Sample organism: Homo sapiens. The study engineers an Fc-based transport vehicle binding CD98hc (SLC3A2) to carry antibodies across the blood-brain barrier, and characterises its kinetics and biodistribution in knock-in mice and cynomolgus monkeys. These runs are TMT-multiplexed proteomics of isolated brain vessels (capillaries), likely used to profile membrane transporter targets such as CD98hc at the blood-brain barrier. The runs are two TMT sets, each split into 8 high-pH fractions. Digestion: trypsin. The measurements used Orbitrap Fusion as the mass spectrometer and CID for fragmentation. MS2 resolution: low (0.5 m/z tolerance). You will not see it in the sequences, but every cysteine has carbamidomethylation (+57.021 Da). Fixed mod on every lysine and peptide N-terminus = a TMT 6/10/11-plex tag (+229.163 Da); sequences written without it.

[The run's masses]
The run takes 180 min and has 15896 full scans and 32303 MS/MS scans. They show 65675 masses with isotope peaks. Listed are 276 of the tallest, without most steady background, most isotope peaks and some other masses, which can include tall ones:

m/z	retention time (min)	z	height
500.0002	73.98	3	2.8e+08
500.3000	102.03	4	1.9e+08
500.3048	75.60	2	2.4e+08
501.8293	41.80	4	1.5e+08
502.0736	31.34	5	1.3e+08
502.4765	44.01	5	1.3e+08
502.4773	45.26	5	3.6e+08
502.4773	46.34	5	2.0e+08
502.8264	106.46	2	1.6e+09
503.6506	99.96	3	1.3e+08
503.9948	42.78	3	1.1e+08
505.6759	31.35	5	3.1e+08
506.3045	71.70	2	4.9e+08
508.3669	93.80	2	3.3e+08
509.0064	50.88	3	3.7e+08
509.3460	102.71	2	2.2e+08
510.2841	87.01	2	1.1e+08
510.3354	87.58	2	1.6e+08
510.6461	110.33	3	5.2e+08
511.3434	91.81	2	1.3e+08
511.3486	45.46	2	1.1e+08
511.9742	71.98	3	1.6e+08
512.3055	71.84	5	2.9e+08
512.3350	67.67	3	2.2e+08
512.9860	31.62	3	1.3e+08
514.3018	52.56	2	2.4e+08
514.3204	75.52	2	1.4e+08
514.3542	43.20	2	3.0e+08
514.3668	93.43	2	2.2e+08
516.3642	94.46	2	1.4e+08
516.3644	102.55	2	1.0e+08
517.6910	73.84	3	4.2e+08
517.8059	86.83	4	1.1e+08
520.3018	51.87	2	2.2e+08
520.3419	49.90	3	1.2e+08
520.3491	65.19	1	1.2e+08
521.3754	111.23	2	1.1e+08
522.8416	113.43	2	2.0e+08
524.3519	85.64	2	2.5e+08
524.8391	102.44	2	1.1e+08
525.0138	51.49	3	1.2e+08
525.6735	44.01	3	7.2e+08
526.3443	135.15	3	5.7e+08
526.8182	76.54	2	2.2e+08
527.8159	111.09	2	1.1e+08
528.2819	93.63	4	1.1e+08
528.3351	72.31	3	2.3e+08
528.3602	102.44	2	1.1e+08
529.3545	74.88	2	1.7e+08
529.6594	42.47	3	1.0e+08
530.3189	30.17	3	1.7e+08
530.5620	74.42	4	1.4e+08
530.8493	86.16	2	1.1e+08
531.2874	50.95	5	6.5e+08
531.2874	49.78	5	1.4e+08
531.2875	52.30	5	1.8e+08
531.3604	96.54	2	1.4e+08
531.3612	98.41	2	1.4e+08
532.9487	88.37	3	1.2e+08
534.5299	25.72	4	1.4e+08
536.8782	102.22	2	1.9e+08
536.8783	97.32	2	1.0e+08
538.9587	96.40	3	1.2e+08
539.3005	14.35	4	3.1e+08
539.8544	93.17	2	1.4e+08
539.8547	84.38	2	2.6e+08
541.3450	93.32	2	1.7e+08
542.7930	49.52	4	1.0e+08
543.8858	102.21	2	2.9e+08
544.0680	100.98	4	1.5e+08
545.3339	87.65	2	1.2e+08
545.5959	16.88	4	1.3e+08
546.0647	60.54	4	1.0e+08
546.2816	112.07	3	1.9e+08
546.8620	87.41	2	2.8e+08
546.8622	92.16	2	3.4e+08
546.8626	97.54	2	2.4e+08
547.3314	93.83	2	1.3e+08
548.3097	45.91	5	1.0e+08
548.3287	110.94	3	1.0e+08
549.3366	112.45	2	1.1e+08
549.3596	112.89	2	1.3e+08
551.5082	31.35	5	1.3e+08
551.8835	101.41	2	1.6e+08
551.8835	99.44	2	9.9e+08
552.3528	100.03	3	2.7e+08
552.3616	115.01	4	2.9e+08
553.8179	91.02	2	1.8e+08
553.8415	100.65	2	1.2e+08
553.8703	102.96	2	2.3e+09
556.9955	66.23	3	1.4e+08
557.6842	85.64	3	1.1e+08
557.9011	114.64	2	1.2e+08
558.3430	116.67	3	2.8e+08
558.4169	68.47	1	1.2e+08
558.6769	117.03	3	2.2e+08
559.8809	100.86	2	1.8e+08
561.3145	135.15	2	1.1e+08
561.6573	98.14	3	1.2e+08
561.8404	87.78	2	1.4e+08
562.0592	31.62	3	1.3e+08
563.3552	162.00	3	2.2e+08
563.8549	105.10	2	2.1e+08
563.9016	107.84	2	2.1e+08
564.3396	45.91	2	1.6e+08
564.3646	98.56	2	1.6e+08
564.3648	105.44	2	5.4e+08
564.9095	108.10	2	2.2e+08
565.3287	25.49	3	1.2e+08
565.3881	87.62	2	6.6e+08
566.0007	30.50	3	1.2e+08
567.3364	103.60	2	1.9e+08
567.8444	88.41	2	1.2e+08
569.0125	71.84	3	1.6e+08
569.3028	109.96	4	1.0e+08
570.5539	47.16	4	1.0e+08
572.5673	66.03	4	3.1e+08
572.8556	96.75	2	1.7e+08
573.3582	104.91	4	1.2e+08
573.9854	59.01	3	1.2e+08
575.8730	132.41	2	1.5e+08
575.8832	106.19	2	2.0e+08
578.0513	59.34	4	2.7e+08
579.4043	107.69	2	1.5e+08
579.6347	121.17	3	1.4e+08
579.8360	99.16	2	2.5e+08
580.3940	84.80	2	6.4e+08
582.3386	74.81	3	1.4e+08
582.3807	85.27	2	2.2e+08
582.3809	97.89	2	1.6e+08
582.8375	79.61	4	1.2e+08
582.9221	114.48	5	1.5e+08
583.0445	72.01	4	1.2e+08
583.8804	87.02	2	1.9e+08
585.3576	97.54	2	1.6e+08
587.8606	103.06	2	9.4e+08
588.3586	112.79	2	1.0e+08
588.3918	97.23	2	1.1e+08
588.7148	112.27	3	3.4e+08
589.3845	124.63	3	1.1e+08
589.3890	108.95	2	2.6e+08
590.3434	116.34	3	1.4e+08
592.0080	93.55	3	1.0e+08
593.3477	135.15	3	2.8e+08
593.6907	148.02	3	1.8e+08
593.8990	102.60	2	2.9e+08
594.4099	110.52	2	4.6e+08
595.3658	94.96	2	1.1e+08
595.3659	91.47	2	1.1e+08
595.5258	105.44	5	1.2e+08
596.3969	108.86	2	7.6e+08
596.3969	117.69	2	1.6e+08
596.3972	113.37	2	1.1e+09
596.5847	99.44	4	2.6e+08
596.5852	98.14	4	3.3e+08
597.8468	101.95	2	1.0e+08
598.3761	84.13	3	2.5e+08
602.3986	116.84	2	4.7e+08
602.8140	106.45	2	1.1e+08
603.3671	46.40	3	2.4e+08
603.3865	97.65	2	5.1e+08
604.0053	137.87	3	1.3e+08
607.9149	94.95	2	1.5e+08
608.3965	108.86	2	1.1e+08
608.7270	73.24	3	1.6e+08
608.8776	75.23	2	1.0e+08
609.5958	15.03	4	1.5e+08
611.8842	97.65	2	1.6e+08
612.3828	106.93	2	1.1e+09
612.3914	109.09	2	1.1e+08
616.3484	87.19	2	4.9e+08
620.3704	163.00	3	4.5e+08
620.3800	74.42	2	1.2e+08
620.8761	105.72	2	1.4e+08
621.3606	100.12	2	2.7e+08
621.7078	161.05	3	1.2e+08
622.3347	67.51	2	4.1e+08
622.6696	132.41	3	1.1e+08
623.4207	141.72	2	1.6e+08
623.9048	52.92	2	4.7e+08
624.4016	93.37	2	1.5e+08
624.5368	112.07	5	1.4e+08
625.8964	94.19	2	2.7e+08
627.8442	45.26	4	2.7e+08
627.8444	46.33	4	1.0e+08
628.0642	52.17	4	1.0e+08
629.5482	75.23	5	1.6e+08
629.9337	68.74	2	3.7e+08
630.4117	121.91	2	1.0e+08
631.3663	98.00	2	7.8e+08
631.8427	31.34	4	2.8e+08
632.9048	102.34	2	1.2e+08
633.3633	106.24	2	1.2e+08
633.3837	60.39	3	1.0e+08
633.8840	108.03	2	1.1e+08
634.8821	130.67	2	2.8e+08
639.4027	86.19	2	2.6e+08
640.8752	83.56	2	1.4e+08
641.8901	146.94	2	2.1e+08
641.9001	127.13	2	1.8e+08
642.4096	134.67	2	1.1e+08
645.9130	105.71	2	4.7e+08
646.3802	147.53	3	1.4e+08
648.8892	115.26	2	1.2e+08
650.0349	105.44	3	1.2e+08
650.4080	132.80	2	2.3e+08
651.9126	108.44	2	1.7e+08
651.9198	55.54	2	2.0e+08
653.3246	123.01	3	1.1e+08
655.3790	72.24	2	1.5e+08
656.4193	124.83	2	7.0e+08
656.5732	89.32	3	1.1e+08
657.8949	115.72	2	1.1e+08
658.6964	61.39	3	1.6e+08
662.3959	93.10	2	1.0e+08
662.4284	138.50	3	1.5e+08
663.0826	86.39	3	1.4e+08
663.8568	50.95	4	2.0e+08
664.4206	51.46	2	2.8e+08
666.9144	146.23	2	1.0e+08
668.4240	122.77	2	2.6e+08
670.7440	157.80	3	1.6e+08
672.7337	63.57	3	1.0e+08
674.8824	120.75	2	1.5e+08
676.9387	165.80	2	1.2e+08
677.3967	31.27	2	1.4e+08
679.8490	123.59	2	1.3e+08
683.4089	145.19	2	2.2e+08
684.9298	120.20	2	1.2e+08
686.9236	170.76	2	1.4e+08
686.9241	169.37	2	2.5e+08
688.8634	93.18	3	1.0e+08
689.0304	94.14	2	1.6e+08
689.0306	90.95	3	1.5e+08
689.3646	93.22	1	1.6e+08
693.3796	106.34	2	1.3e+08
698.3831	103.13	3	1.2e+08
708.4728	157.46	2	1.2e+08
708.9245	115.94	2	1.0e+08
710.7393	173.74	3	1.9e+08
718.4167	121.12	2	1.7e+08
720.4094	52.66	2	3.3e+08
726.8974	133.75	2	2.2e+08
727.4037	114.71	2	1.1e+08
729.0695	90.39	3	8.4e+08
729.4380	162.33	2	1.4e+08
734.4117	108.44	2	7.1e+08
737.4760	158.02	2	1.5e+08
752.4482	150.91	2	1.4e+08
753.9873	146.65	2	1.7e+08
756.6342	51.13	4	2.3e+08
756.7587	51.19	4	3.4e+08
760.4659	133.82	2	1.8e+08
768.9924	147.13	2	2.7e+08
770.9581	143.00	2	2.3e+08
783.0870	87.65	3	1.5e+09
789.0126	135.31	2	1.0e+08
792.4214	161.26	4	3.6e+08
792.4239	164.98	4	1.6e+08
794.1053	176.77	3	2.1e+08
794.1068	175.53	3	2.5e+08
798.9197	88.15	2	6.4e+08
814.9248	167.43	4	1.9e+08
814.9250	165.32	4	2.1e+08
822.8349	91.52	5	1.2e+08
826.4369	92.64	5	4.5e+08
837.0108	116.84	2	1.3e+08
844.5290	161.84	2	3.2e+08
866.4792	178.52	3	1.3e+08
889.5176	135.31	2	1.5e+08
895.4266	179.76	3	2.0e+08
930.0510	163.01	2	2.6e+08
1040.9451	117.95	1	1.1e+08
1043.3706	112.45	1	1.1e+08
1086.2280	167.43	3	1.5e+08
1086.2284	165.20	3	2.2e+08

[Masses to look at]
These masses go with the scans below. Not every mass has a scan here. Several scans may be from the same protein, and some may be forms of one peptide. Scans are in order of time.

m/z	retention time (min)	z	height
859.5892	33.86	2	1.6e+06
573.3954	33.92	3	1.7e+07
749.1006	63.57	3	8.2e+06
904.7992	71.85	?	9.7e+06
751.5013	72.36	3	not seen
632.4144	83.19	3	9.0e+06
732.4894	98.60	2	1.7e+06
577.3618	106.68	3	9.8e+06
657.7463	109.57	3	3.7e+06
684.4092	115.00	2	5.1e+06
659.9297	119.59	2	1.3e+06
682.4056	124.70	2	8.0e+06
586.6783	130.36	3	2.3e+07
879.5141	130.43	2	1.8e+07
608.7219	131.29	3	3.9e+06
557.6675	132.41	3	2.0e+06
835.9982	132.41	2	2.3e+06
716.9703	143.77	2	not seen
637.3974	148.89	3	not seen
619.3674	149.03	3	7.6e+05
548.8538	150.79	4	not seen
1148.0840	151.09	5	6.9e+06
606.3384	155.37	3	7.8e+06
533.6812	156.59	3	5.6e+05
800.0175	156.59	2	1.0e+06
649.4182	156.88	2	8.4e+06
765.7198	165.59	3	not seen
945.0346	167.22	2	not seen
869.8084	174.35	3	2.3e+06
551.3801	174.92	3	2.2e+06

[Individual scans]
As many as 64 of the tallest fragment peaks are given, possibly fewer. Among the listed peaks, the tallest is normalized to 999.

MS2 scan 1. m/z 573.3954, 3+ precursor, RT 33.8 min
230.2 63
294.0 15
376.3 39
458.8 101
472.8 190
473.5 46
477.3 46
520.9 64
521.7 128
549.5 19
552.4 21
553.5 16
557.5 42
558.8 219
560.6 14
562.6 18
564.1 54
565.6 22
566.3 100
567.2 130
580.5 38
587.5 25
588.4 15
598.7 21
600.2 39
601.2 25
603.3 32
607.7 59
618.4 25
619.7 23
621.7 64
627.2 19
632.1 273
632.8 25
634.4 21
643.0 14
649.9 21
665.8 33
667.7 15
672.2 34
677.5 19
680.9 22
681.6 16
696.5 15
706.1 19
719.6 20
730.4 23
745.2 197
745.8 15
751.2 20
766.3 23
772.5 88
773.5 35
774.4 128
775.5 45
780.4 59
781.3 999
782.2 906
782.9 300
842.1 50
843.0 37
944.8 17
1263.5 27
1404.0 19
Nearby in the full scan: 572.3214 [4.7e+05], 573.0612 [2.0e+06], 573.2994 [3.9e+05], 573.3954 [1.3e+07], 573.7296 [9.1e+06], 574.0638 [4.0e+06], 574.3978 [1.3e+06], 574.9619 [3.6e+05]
Assigned peaks:
  376.3 y1 +K
  477.3 y2 +T
  677.5 y4 +TV
  774.4 y5 +P
  566.3 y6^2+ +K
  587.5 b1 +K
  472.8 b2^2+ +K
  521.7 b3^2+ +P
  621.7 b5^2+ +TV
  672.2 b6^2+ +T
  557.5 y6-H2O^2+
  775.5 y5 iso1
Leading candidate: KKPTVTK
Probability correct: 90%
Next best: none in contention
Protein: Translocating chain-associated membrane protein 1 (TRAM1, Q15629)

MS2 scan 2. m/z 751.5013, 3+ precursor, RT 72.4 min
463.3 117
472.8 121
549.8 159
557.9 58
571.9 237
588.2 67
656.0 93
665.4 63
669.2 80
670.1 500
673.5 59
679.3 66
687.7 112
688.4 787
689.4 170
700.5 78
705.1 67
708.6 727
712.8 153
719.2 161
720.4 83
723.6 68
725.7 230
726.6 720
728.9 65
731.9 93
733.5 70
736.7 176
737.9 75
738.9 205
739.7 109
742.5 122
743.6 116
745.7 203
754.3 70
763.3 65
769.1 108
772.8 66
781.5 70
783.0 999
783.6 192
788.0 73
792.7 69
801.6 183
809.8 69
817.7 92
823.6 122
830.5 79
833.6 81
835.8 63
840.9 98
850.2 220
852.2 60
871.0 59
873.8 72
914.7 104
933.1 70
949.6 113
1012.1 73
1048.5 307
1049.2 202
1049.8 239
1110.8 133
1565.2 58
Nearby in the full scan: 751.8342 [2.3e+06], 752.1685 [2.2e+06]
Assigned peaks:
  463.3 y2 +SK
  688.4 y4 +PQ
  801.6 y5 +L
  914.7 y6 +L
  1110.8 y8 +PV
  833.6 y11^2+ +KPT
  472.8 b2^2+ +KK
  571.9 b4^2+ +PT
  670.1 b6^2+ +PV
  726.6 b7^2+ +L
  1565.2 b8 +L
  783.0 b8^2+
  745.7 precursor-H2O^3+
  689.4 y4 iso1
Leading candidate: KKPTPVLLPQSK
Probability correct: 99%
Next best: none in contention
Protein: Translocation protein SEC63 homolog (SEC63, Q9UGP8)

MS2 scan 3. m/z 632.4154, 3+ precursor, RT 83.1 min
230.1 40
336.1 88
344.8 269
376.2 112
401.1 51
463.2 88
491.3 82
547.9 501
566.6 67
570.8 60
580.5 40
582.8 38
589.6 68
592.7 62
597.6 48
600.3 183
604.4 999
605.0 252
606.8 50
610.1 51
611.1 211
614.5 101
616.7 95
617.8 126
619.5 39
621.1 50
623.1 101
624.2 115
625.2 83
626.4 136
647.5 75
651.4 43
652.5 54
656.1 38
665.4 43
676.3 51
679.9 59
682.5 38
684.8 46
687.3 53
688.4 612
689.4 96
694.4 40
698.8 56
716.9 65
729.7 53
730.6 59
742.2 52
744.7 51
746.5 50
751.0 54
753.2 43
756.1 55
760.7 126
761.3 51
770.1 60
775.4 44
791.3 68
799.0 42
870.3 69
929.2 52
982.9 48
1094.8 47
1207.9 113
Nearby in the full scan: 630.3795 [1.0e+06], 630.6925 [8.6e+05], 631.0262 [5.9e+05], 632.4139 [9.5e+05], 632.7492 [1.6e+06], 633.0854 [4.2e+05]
Against scan 2, the neutral mass is about 357.26 Da lighter. Shared peaks include scan 2's y2 and y4. Shifted by that mass, divided by the ion's charge: that scan's b6^2+ to 491.3 (b5^2+ here), b7^2+ to 547.9 (b6^2+ here), b8 to 1207.9 (b7 here), b8^2+ to 604.4 (b7^2+ here).
Assigned peaks:
  376.2 y1 +K
  463.2 y2 +S
  688.4 y4 +PQ
  344.8 y4^2+
  491.3 b5^2+
  1094.8 b6 +L
  547.9 b6^2+
  1207.9 b7 +L
  604.4 b7^2+
  716.9 b9^2+ +PQ
  760.7 b10^2+ +S
  626.4 precursor-H2O^3+
  689.4 y4 iso1
Leading candidate: KPTPVLLPQSK
Probability correct: 99%
Next best: none in contention
Protein: Translocation protein SEC63 homolog (SEC63, Q9UGP8)

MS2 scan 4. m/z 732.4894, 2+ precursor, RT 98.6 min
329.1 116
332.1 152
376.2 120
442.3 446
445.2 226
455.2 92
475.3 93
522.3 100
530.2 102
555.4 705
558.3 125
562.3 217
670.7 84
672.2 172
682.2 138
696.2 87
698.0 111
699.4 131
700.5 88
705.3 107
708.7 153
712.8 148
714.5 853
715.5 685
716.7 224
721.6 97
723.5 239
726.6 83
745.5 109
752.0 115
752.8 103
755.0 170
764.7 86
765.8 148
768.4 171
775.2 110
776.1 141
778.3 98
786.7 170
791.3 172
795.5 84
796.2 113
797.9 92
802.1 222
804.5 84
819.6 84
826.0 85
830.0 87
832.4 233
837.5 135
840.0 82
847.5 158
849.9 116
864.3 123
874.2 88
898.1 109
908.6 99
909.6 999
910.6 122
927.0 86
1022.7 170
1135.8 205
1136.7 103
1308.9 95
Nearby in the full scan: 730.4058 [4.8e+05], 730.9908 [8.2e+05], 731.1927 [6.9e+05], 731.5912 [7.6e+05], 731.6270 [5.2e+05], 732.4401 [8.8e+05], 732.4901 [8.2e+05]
Assigned peaks:
  376.2 y1 +K
  475.3 y2 +V
  562.3 y3 +S
  699.4 y4 +H
  909.6 y6 +PL
  1022.7 y7 +I
  1135.8 y8 +L
  329.1 b1 +V
  442.3 b2 +L
  555.4 b3 +I
  795.5 y5-NH3
  723.5 precursor-H2O^2+
  910.6 y6 iso1
  1136.7 y8 iso1
Leading candidate: VLIPLHSVK
Probability correct: 99%
Next best: none in contention
Protein: Serine/threonine-protein phosphatase 2A 56 kDa regulatory subunit beta isoform (PPP2R5B, Q15173)

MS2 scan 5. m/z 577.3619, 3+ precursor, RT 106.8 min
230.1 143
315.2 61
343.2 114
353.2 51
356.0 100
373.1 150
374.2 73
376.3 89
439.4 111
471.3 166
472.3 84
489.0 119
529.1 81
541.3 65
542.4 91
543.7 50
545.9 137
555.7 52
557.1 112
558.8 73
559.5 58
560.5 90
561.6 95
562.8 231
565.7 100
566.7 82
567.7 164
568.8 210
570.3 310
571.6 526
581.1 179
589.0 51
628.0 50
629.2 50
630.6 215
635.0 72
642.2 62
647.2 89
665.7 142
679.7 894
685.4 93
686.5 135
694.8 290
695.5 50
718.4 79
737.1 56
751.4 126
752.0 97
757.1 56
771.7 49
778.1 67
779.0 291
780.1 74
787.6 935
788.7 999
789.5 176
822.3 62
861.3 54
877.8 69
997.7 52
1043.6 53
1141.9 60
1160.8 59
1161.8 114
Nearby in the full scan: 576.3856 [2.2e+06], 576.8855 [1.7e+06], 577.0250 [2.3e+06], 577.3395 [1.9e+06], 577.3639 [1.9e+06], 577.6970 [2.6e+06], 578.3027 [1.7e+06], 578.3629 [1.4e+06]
Assigned peaks:
  373.1 y3 +PTR
  439.4 y5^2+ +FK
  489.0 y6^2+ +V
  1160.8 y8 +PS
  581.1 y8^2+
  630.6 y9^2+ +V
  694.8 y10^2+ +Q
  343.2 b1 +L
  471.3 b2 +Q
  570.3 b3 +V
  679.7 b8^2+
  685.4 y10-H2O^2+
  315.2 a1
  542.4 a3
  571.6 precursor-H2O^3+
Leading candidate: LQVPSVFKPTR
Probability correct: 98%
Next best: none in contention
Protein: Sodium-driven chloride bicarbonate exchanger (SLC4A10, Q6U841) (or a close relative)

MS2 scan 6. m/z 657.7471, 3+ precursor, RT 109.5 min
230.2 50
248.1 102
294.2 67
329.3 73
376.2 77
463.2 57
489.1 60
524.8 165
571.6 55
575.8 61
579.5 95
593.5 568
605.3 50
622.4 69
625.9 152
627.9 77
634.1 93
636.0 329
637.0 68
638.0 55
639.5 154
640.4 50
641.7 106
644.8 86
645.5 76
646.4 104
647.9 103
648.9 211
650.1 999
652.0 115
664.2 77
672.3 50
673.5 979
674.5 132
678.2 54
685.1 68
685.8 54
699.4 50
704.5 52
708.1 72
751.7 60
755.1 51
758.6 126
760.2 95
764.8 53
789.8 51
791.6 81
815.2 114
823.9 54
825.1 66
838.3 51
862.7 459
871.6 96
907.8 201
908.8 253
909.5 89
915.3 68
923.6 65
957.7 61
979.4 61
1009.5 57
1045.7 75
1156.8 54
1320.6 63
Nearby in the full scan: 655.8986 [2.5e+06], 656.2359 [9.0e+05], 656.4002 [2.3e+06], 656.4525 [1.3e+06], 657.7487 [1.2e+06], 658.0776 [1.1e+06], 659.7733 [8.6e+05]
Assigned peaks: nothing assigned
Leading candidate: none found

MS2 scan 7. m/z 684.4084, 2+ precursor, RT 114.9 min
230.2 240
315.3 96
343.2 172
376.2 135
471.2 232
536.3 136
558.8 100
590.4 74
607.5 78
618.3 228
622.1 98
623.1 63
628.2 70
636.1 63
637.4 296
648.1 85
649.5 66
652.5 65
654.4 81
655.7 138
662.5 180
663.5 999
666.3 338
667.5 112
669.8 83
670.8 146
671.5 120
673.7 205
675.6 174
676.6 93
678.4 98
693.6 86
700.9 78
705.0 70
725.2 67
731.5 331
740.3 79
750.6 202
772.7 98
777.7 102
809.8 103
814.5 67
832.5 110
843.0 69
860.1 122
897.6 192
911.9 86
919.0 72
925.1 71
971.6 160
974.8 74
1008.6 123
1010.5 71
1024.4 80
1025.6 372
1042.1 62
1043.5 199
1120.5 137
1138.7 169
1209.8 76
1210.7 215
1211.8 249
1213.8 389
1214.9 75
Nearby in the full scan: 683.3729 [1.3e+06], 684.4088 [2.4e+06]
Assigned peaks:
  376.2 y1 +K
  536.3 y2 +C
  637.4 y3 +T
  750.6 y4 +L
  897.6 y5 +F
  1025.6 y6 +Q
  343.2 b1 +L
  471.2 b2 +Q
  618.3 b3 +F
  731.5 b4 +L
  832.5 b5 +T
  1008.6 y6-NH3
  814.5 b5-H2O
  315.3 a1
  590.4 a3
  675.6 precursor-H2O^2+
Leading candidate: LQFLTCK
Probability correct: 99%
Next best: none in contention
Protein: Zinc finger protein 280D (ZNF280D, Q6N043)

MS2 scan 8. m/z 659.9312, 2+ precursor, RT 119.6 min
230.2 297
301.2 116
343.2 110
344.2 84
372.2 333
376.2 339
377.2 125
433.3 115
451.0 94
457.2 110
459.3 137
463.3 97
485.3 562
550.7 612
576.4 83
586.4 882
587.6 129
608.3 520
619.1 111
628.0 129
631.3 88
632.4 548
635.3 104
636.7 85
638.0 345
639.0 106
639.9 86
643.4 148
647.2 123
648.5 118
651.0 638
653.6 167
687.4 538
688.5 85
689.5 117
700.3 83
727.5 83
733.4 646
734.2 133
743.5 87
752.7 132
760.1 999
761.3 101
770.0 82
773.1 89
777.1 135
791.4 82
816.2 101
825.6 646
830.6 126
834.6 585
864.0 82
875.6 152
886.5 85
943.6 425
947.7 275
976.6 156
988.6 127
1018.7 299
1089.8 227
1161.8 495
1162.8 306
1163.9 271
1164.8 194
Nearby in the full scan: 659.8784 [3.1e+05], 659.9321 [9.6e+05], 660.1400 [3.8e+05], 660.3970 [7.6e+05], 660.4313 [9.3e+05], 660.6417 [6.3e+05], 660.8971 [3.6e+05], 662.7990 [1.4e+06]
Assigned peaks:
  376.2 y1 +K
  586.4 y3 +PL
  687.4 y4 +T
  834.6 y5 +F
  947.7 y6 +L
  1018.7 y7 +A
  301.2 b1 +A
  372.2 b2 +A
  485.3 b3 +L
  632.4 b4 +F
  733.4 b5 +T
  830.6 b6 +P
  943.6 b7 +L
  651.0 precursor-H2O^2+
  377.2 y1 iso1
  587.6 y3 iso1
  688.5 y4 iso1
Leading candidate: AALFTPLK
Probability correct: 99%
Next best: none in contention
Protein: Protein transport protein Sec23A (SEC23A, Q15436)

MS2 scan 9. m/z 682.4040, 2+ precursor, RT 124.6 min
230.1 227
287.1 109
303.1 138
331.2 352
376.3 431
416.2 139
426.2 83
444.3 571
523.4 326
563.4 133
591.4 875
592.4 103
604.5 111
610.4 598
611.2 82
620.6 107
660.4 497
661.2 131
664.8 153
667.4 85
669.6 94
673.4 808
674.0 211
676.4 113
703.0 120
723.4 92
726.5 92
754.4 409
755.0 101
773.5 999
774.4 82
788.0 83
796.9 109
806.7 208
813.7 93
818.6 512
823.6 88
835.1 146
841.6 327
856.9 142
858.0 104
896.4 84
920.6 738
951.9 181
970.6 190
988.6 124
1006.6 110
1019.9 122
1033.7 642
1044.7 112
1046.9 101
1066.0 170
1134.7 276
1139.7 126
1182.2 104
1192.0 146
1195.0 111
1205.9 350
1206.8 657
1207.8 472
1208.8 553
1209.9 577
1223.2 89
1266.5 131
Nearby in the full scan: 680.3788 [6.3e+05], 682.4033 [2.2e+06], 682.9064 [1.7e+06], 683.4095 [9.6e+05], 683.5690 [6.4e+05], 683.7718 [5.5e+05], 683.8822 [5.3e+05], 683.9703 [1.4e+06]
Assigned peaks:
  376.3 y1 +K
  523.4 y2 +F
  610.4 y3 +S
  773.5 y4 +Y
  920.6 y5 +F
  1033.7 y6 +L
  331.2 b1 +T
  444.3 b2 +L
  591.4 b3 +F
  754.4 b4 +Y
  841.6 b5 +S
  988.6 b6 +F
  426.2 b2-H2O
  970.6 b6-H2O
  563.4 a3
  673.4 precursor-H2O^2+
  774.4 y4 iso1
Leading candidate: TLFYSFK
Probability correct: 99%
Next best: none in contention
Protein: FYVE, RhoGEF and PH domain-containing protein 5 (FGD5, Q6ZNL6)

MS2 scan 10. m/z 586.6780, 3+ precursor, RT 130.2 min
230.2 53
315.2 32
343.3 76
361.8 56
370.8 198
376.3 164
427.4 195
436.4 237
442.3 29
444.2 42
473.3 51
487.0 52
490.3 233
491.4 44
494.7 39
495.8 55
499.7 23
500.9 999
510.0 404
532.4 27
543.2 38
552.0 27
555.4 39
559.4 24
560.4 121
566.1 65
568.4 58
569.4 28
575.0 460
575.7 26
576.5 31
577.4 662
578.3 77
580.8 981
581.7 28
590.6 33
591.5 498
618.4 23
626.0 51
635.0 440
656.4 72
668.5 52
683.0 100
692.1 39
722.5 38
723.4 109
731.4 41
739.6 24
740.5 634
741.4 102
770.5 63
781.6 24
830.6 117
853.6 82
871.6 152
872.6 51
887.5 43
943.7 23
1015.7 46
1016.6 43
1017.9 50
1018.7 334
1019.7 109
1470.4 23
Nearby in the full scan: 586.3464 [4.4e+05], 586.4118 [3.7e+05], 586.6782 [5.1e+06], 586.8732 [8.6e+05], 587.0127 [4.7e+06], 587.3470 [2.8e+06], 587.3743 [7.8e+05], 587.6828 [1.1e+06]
Assigned peaks:
  376.3 y1 +K
  490.3 y2 +N
  577.4 y3 +S
  740.5 y4 +Y
  370.8 y4^2+
  887.5 y5 +F
  494.7 y6^2+ +T
  552.0 y7^2+ +N
  656.4 b4
  770.5 b5 +N
  871.6 b6 +T
  436.4 b6^2+
  1018.7 b7 +F
  510.0 b7^2+
  591.5 b8^2+ +Y
  635.0 b9^2+ +S
  692.1 b10^2+ +N
  473.3 y2-NH3
  559.4 y3-H2O
  560.4 y3-NH3
  722.5 y4-H2O
  723.4 y4-NH3
  853.6 b6-H2O
  427.4 b6-H2O^2+
  500.9 b7-H2O^2+
  626.0 b9-H2O^2+
  683.0 b10-H2O^2+
  580.8 precursor-H2O^3+
  491.4 y2 iso1
  578.3 y3 iso1
  741.4 y4 iso1
  872.6 b6 iso1
  1019.7 b7 iso1
Leading candidate: SLIINTFYSNK
Probability correct: 99%
Next best: none in contention
Protein: Heat shock protein HSP 90-alpha (HSP90AA1, P07900) (or a close relative)

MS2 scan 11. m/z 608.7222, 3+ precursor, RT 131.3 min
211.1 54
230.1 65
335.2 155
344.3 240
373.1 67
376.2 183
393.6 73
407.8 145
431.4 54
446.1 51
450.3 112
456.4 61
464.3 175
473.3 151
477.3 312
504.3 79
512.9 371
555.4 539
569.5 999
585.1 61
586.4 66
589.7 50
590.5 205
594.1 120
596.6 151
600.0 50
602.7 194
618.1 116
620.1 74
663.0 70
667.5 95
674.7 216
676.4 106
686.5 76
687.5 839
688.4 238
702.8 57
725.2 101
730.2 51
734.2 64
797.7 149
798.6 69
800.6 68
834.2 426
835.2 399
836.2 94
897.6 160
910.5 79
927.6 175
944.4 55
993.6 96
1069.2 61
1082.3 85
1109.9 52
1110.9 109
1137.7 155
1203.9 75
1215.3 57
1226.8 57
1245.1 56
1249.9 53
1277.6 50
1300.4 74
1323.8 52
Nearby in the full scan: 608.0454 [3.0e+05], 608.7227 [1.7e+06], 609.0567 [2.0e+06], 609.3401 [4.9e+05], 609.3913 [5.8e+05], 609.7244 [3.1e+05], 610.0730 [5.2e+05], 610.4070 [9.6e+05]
Assigned peaks:
  376.2 y1 +K
  477.3 y2 +T
  590.5 y3 +L
  687.5 y4 +P
  344.3 y4^2+
  800.6 y5 +L
  897.6 y6 +P
  676.4 y10^2+
  473.3 b2 +SR
  667.5 b4 +PP
  407.8 b5^2+ +F
  927.6 b6 +L
  464.3 b6^2+
  512.9 b7^2+ +P
  1137.7 b8 +L
  569.5 b8^2+
  618.1 b9^2+ +P
  674.7 b10^2+ +L
  725.2 b11^2+ +T
  456.4 b2-NH3
  910.5 b6-NH3
  602.7 precursor-H2O^3+
  688.4 y4 iso1
Leading candidate: SRPPFLPLPLTK
Probability correct: 99%
Next best: none in contention
Protein: FYVE, RhoGEF and PH domain-containing protein 5 (FGD5, Q6ZNL6)

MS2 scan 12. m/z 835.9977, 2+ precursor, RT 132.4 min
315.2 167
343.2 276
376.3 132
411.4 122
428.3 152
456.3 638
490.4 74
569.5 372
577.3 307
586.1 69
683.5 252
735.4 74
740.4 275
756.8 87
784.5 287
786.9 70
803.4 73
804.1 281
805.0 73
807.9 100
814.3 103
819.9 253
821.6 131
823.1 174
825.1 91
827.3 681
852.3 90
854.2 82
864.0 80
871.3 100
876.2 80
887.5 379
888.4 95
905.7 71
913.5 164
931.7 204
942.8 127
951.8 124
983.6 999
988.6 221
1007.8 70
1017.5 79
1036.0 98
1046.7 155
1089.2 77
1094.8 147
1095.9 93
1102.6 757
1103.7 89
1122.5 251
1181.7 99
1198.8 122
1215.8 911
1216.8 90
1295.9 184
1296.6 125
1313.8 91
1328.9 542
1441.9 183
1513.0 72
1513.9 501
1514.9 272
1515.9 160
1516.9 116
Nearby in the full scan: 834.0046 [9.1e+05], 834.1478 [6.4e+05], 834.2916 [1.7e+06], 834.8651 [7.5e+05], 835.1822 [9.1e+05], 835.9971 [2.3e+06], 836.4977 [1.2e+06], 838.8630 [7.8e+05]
Relative to scan 10, the neutral mass is about 87.03 Da lighter. Shared peaks include scan 10's y1, y2, y3, y4 and y5. Moved by the same mass: that scan's b4 to 569.5 (b3 here), b5 to 683.5 (b4 here), b6 to 784.5 (b5 here), b7 to 931.7 (b6 here).
Assigned peaks:
  376.3 y1 +K
  490.4 y2 +N
  577.3 y3 +S
  740.4 y4 +Y
  887.5 y5 +F
  988.6 y6 +T
  1102.6 y7 +N
  1215.8 y8 +I
  1328.9 y9 +I
  343.2 b1 +L
  456.3 b2 +I
  569.5 b3 +I
  683.5 b4 +N
  784.5 b5 +T
  931.7 b6 +F
  1094.8 b7 +Y
  1181.7 b8 +S
  1295.9 b9 +N
  913.5 b6-H2O
  315.2 a1
  428.3 a2
  827.3 precursor-H2O^2+
  888.4 y5 iso1
  1095.9 b7 iso1
  1103.7 y7 iso1
  1216.8 y8 iso1
Leading candidate: LIINTFYSNK
Probability correct: 99%
Next best: none in contention
Protein: Heat shock protein HSP 90-alpha (HSP90AA1, P07900) (or a close relative)

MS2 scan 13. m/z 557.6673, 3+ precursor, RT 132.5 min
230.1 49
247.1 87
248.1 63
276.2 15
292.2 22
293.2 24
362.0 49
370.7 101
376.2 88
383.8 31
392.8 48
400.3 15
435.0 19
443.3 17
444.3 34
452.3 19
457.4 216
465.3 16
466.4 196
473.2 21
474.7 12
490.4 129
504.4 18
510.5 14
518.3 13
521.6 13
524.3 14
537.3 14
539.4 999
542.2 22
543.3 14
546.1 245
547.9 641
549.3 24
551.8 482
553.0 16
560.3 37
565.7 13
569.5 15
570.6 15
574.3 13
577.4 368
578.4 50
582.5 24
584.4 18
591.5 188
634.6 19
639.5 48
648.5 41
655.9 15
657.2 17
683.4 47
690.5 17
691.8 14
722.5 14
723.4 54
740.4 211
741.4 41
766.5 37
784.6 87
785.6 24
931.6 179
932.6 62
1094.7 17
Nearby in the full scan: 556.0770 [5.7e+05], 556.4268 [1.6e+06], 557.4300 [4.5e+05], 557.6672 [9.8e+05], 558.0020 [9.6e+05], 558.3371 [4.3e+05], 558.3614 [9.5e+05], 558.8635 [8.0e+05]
Same neutral mass as scan 12, in a different charge state and at about the same time. The peaks in common include scan 12's b4, b5, b6, y1, y2, y3 and y4.
Assigned peaks:
  376.2 y1 +K
  490.4 y2 +N
  577.4 y3 +S
  740.4 y4 +Y
  370.7 y4^2+
  444.3 y5^2+ +F
  683.4 b4
  784.6 b5 +T
  392.8 b5^2+
  931.6 b6 +F
  466.4 b6^2+
  547.9 b7^2+ +Y
  591.5 b8^2+ +S
  648.5 b9^2+ +N
  473.2 y2-NH3
  560.3 y3-NH3
  723.4 y4-NH3
  766.5 b5-H2O
  383.8 b5-H2O^2+
  457.4 b6-H2O^2+
  582.5 b8-H2O^2+
  639.5 b9-H2O^2+
  578.4 y3 iso1
  741.4 y4 iso1
  785.6 b5 iso1
  932.6 b6 iso1
Leading candidate: LIINTFYSNK
Probability correct: 99%
Next best: none in contention
Protein: Heat shock protein HSP 90-alpha (HSP90AA1, P07900) (or a close relative)

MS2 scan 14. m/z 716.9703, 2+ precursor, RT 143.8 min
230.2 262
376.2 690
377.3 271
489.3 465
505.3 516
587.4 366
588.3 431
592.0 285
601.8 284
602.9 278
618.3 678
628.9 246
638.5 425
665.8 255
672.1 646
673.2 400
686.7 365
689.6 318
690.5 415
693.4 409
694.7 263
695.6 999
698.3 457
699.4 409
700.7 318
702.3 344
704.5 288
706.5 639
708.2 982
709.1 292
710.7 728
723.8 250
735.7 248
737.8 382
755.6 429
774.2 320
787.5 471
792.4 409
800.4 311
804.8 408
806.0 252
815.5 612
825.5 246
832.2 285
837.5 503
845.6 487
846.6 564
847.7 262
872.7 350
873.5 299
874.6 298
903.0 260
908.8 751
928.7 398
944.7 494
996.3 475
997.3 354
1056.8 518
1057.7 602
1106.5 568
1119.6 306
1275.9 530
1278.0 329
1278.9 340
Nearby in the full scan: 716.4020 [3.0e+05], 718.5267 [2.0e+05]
Assigned peaks:
  376.2 y1 +K
  489.3 y2 +L
  588.3 y3 +V
  815.5 y5 +VQ
  928.7 y6 +I
  1056.8 y7 +Q
  505.3 b2 +FQ
  618.3 b3 +I
  845.6 b5 +VQ
  944.7 b6 +V
  1057.7 b7 +L
  708.2 precursor-H2O^2+
Leading candidate: FQIVQVLK
Probability correct: 99%
Next best: none in contention
Protein: Lon protease homolog 2, peroxisomal (LONP2, Q86WA8)

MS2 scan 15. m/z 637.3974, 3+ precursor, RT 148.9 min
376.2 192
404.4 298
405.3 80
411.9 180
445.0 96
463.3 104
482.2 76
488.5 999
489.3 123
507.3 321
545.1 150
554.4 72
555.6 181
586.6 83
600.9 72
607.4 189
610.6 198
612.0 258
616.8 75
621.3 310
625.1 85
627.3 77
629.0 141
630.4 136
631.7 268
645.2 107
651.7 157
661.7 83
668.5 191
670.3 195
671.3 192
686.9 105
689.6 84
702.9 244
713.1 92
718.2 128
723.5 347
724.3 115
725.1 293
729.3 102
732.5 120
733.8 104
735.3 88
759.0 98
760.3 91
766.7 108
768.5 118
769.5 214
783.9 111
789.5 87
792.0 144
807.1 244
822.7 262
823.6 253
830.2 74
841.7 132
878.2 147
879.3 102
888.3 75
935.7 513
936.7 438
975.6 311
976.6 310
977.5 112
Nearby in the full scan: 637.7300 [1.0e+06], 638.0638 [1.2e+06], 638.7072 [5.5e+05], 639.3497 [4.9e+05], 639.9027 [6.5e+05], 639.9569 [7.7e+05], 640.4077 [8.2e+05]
Assigned peaks:
  376.2 y1 +K
  507.3 y2 +M
  670.3 y3 +Y
  975.6 y6 +PAH
  488.5 y6^2+
  545.1 y7^2+ +I
  610.6 b4
  723.5 b5 +L
  822.7 b6 +V
  411.9 b6^2+
  935.7 b7 +I
  621.3 b10^2+ +PAH
  789.5 y4-H2O
  631.7 precursor-H2O^3+
  724.3 b5 iso1
Leading candidate: VLPALVIPAHYMK
Probability correct: 99%
Next best: none in contention
Protein: Protein FAM171A1 (FAM171A1, Q5VUB5)

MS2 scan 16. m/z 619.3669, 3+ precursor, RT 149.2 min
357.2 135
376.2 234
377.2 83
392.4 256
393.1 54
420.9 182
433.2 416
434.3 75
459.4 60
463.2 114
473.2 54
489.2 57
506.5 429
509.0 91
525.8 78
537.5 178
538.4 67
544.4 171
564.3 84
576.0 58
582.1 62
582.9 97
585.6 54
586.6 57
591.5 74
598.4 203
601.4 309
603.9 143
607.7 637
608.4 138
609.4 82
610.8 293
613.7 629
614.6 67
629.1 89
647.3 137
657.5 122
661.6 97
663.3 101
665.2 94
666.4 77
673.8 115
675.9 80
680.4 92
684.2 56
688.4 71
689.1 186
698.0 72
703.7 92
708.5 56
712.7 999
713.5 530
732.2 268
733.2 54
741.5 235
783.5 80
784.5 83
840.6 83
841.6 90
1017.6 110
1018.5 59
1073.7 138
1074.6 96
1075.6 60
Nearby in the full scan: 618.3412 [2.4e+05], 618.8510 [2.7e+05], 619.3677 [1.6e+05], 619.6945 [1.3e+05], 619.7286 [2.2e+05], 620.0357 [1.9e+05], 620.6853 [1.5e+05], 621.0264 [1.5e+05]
Assigned peaks:
  376.2 y1 +K
  433.2 y2 +G
  783.5 y6
  392.4 y6^2+
  840.6 y7 +G
  420.9 y7^2+
  680.4 y11^2+
  509.0 b7^2+
  1073.7 b8 +G
  537.5 b8^2+
  663.3 b11^2+ +PPG
  712.7 b12^2+ +V
  613.7 precursor-H2O^3+
  377.2 y1 iso1
  434.3 y2 iso1
  1074.6 b8 iso1
Leading candidate: GPILCFVGPPGVGK
Probability correct: 75%
Next best: none in contention
Protein: Lon protease homolog 2, peroxisomal (LONP2, Q86WA8), if the peptide is right

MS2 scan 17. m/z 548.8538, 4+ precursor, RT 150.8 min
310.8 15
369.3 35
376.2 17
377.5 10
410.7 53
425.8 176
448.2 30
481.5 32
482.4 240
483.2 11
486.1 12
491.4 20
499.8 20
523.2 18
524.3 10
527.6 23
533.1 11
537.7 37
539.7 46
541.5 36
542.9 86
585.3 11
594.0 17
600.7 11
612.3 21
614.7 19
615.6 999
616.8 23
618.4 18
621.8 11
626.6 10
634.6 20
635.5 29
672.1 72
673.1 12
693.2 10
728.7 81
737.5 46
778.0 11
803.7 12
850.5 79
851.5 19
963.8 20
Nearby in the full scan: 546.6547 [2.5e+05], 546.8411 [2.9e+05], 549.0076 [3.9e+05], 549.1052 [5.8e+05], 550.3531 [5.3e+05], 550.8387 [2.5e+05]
Assigned peaks:
  615.6 y8^2+
  410.7 y8^3+
  672.1 y9^2+ +L
  728.7 y10^2+ +L
  541.5 b3 +LPT
  737.5 b5 +PV
  850.5 b6 +L
  425.8 b6^2+
  482.4 b7^2+ +L
  851.5 b6 iso1
Leading candidate: LPTPVLLPYKPQVIR
Probability correct: 99%
Next best: none in contention
Protein: MMS19 nucleotide excision repair protein homolog (MMS19, Q96T76)

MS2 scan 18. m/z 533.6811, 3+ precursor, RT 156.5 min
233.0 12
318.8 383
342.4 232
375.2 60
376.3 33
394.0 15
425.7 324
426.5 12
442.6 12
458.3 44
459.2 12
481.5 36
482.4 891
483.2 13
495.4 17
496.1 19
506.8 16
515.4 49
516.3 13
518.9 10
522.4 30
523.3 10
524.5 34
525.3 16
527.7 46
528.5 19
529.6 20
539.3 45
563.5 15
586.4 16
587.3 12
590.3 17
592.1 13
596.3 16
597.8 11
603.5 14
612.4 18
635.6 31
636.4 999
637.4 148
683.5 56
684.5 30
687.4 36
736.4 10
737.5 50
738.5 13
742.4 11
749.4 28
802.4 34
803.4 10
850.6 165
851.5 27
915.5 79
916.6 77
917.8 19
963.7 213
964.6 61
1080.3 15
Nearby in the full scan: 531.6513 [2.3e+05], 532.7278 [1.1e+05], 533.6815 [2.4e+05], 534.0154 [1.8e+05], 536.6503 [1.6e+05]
Compared with scan 17, the neutral mass is about 593.36 Da lighter. Recurring here: that scan's b5, b6, b6^2+ and b7^2+. Moved by the same mass, divided by the ion's charge: scan 17's y8^2+ to 318.8 (y3^2+ here), y9^2+ to 375.2 (y4^2+ here).
Assigned peaks:
  539.3 y2 +YK
  636.4 y3 +P
  318.8 y3^2+
  749.4 y4 +L
  375.2 y4^2+
  481.5 y6^2+ +VL
  737.5 b5
  850.6 b6 +L
  425.7 b6^2+
  963.7 b7 +L
  482.4 b7^2+
  527.7 precursor-H2O^3+
  637.4 y3 iso1
  738.5 b5 iso1
  851.5 b6 iso1
  964.6 b7 iso1
Leading candidate: LPTPVLLPYK
Probability correct: 99%
Next best: none in contention
Protein: MMS19 nucleotide excision repair protein homolog (MMS19, Q96T76)

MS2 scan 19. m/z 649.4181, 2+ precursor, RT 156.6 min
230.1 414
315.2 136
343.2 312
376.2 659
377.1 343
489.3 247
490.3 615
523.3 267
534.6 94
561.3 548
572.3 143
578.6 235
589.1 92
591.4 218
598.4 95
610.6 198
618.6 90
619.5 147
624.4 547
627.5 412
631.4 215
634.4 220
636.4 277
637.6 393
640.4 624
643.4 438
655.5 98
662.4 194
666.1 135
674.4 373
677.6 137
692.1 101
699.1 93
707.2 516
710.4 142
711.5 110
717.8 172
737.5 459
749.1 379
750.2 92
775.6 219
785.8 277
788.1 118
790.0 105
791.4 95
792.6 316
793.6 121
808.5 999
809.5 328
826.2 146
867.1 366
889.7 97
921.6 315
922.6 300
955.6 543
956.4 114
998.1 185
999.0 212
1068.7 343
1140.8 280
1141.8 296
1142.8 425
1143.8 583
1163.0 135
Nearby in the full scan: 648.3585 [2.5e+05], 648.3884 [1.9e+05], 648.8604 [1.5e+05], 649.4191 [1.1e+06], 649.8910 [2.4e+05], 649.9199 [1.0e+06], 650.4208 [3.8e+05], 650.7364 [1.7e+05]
Assigned peaks:
  376.2 y1 +K
  523.3 y2 +F
  624.4 y3 +T
  737.5 y4 +L
  808.5 y5 +A
  921.6 y6 +L
  490.3 b2 +FL
  561.3 b3 +A
  674.4 b4 +L
  775.6 b5 +T
  791.4 y5-NH3
  640.4 precursor-H2O^2+
  809.5 y5 iso1
Leading candidate: FLALTFK
Probability correct: 99%
Next best: none in contention
Protein: FYVE, RhoGEF and PH domain-containing protein 5 (FGD5, Q6ZNL6)

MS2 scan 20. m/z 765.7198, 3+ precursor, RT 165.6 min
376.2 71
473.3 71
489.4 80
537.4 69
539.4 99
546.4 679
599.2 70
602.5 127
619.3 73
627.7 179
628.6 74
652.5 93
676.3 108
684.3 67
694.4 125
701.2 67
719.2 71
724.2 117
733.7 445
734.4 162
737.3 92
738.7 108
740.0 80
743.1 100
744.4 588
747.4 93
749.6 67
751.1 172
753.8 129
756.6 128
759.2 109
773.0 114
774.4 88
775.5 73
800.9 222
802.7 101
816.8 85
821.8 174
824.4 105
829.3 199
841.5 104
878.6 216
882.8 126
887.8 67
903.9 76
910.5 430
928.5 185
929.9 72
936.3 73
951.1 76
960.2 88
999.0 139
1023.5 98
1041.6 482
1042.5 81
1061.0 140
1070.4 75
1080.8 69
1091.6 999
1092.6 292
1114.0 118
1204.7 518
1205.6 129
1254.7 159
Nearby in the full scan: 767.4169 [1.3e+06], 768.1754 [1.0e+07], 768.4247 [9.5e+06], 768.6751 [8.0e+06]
Assigned peaks:
  1091.6 y8
  546.4 y8^2+
  1254.7 y9 +Y
  684.3 y10^2+ +L
  960.2 y15^2+
  694.4 b4
  841.5 b5 +F
  928.5 b6 +S
  1041.6 b7 +L
  1204.7 b8 +Y
  1061.0 b15^2+
  537.4 y8-H2O^2+
  951.1 y15-H2O^2+
  910.5 b6-H2O
  1023.5 b7-H2O
  1042.5 b7 iso1
  1092.6 y8 iso1
  1205.6 b8 iso1
Leading candidate: FSETFSLYPQFM(ox)FHLR
Probability correct: 99%
Next best: none in contention
Protein: Protein transport protein Sec23A (SEC23A, Q15436)

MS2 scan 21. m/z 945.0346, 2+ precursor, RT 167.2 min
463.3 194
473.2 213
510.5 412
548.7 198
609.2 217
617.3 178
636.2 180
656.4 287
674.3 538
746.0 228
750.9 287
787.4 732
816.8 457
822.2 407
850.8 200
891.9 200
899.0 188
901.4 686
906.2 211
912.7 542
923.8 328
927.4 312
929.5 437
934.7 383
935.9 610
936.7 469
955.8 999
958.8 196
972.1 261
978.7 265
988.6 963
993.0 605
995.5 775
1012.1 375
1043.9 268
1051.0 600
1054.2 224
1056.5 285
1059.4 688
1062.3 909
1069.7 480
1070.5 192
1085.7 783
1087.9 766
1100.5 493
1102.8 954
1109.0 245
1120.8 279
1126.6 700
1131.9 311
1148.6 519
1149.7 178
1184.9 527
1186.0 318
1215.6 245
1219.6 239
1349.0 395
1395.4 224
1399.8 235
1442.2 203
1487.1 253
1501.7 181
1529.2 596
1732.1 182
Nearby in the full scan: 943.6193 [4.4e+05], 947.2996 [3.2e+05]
Compared with scan 12, this peptide measures about 218.07 Da heavier. The peaks in common include that scan's y6, y7 and y8. Moved by the same mass: scan 12's b2 to 674.3 (b4 here), b3 to 787.4 (b5 here), b4 to 901.4 (b6 here), b8 to 1399.8 (b10 here).
Assigned peaks:
  988.6 y6
  1102.8 y7 +N
  1215.6 y8 +I
  674.3 b4
  787.4 b5 +I
  901.4 b6 +N
  1399.8 b10
  473.2 y2-NH3
  656.4 b4-H2O
  935.9 precursor-H2O^2+
Leading candidate: MSLIINTFYSNK
Probability correct: 99%
Next best: none in contention
Protein: Heat shock protein HSP 90-alpha (HSP90AA1, P07900) (or a close relative)

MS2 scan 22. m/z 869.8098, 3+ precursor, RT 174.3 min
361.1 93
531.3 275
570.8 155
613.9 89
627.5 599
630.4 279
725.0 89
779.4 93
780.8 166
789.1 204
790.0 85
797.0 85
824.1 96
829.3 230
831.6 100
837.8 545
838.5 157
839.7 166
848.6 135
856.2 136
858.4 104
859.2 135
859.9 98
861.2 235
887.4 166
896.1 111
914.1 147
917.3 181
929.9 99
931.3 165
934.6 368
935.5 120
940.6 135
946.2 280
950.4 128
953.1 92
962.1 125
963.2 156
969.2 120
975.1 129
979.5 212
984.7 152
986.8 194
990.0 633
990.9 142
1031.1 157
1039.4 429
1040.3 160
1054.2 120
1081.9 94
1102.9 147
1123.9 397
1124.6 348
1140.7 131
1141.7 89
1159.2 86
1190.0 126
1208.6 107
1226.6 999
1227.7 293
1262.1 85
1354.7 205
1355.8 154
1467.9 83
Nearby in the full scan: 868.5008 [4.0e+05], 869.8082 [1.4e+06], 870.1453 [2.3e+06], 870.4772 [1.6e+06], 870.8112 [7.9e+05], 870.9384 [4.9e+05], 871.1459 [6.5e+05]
Assigned peaks:
  1140.7 y10
  570.8 y10^2+
  627.5 y11^2+ +L
  789.1 y14^2+ +PPE
  837.8 y15^2+ +P
  946.2 y17^2+ +CG
  990.0 y18^2+ +S
  1039.4 y19^2+ +V
  1123.9 y21^2+ +GL
  361.1 b1 +M
  531.3 b3 +GL
  630.4 b4 +V
  934.6 b7 +SCG
  1354.7 b11
  839.7 b14^2+ +LPL
  979.5 b17-H2O^2+
  935.5 b7 iso1
  1141.7 y10 iso1
  1355.8 b11 iso1
Leading candidate: MGLVSCGPPPELPLAQVFGRPR
Probability correct: 90%
Next best: none in contention
Protein: Brevican core protein (BCAN, Q96GW7)

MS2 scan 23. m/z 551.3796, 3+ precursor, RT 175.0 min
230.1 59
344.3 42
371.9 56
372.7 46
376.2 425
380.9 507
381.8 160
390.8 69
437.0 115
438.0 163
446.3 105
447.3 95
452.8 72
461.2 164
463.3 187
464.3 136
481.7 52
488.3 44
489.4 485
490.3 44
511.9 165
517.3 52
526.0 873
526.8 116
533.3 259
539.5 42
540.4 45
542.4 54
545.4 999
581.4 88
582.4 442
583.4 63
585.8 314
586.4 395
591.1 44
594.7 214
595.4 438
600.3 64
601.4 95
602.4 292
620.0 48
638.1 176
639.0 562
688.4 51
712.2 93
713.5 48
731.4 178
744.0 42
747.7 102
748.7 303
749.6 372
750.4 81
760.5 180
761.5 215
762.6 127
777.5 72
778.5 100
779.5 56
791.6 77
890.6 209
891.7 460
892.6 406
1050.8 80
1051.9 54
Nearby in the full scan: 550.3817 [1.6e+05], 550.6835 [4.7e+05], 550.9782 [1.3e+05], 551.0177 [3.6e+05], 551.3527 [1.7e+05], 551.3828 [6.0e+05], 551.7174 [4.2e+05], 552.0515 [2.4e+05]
Assigned peaks:
  376.2 y1 +K
  489.4 y2 +L
  602.4 y3 +I
  731.4 y4 +E
  461.2 b6^2+
  1050.8 b7 +E
  526.0 b7^2+
  582.4 b8^2+ +I
  639.0 b9^2+ +L
  713.5 y4-H2O
  581.4 b3-NH3
  791.6 b5-NH3
  545.4 precursor-H2O^3+
  490.3 y2 iso1
  1051.9 b7 iso1
Leading candidate: LRVPLLEILK
Probability correct: 90%
Next best: none in contention
Protein: Probable helicase senataxin (SETX, Q7Z333)

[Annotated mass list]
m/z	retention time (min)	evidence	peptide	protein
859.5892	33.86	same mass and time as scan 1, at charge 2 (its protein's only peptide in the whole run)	KKPTVTK	TRAM1 (rests on one peptide)
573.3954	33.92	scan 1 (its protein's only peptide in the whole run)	KKPTVTK	TRAM1 (rests on one peptide)
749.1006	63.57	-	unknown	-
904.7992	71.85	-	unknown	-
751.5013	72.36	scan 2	KKPTPVLLPQSK	SEC63
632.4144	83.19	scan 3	KPTPVLLPQSK	SEC63
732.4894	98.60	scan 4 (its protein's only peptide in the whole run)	VLIPLHSVK	PPP2R5B (rests on one peptide)
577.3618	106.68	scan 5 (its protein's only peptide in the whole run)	LQVPSVFKPTR	SLC4A10 (or a close relative) (rests on one peptide)
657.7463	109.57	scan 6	unknown	-
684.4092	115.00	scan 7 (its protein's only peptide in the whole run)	LQFLTCK	ZNF280D (rests on one peptide)
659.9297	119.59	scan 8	AALFTPLK	SEC23A
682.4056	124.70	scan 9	TLFYSFK	FGD5
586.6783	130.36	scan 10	SLIINTFYSNK	HSP90AA1 (or a close relative)
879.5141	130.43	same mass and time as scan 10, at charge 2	SLIINTFYSNK	HSP90AA1 (or a close relative)
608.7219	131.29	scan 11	SRPPFLPLPLTK	FGD5
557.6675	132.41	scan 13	LIINTFYSNK	HSP90AA1 (or a close relative)
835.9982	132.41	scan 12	LIINTFYSNK	HSP90AA1 (or a close relative)
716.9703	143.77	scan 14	FQIVQVLK	LONP2
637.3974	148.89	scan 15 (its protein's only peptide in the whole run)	VLPALVIPAHYMK	FAM171A1 (rests on one peptide)
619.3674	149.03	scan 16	GPILCFVGPPGVGK (uncertain)	LONP2, if the peptide is right
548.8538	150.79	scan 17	LPTPVLLPYKPQVIR	MMS19
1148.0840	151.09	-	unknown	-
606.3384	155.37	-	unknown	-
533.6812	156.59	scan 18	LPTPVLLPYK	MMS19
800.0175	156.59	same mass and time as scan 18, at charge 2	LPTPVLLPYK	MMS19
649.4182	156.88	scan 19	FLALTFK	FGD5
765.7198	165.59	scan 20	FSETFSLYPQFM(ox)FHLR	SEC23A
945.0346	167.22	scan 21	MSLIINTFYSNK	HSP90AA1 (or a close relative)
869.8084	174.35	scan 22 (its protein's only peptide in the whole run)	MGLVSCGPPPELPLAQVFGRPR	BCAN (rests on one peptide)
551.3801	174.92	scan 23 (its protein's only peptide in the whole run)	LRVPLLEILK	SETX (rests on one peptide)

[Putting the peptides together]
- Scans 2 and 3: 2 peptides of Translocation protein SEC63 homolog (SEC63, Q9UGP8). These scans cover residues 534-545 of its 760 residues.
- Scans 8 and 20: 2 peptides of Protein transport protein Sec23A (SEC23A, Q15436). These scans cover residues 39-46 and 570-585 of its 765 residues.
- Scans 9, 11 and 19: 3 peptides of FYVE, RhoGEF and PH domain-containing protein 5 (FGD5, Q6ZNL6). These scans cover residues 656-662, 749-760 and 1436-1442 of its 1462 residues.
- Scans 10, 12, 13 and 21: 3 peptides of Heat shock protein HSP 90-alpha (HSP90AA1, P07900). These scans cover residues 30-41 of its 732 residues. Each could also come from a close relative.
- Scans 17 and 18: 2 peptides of MMS19 nucleotide excision repair protein homolog (MMS19, Q96T76). These scans cover residues 984-998 of its 1030 residues.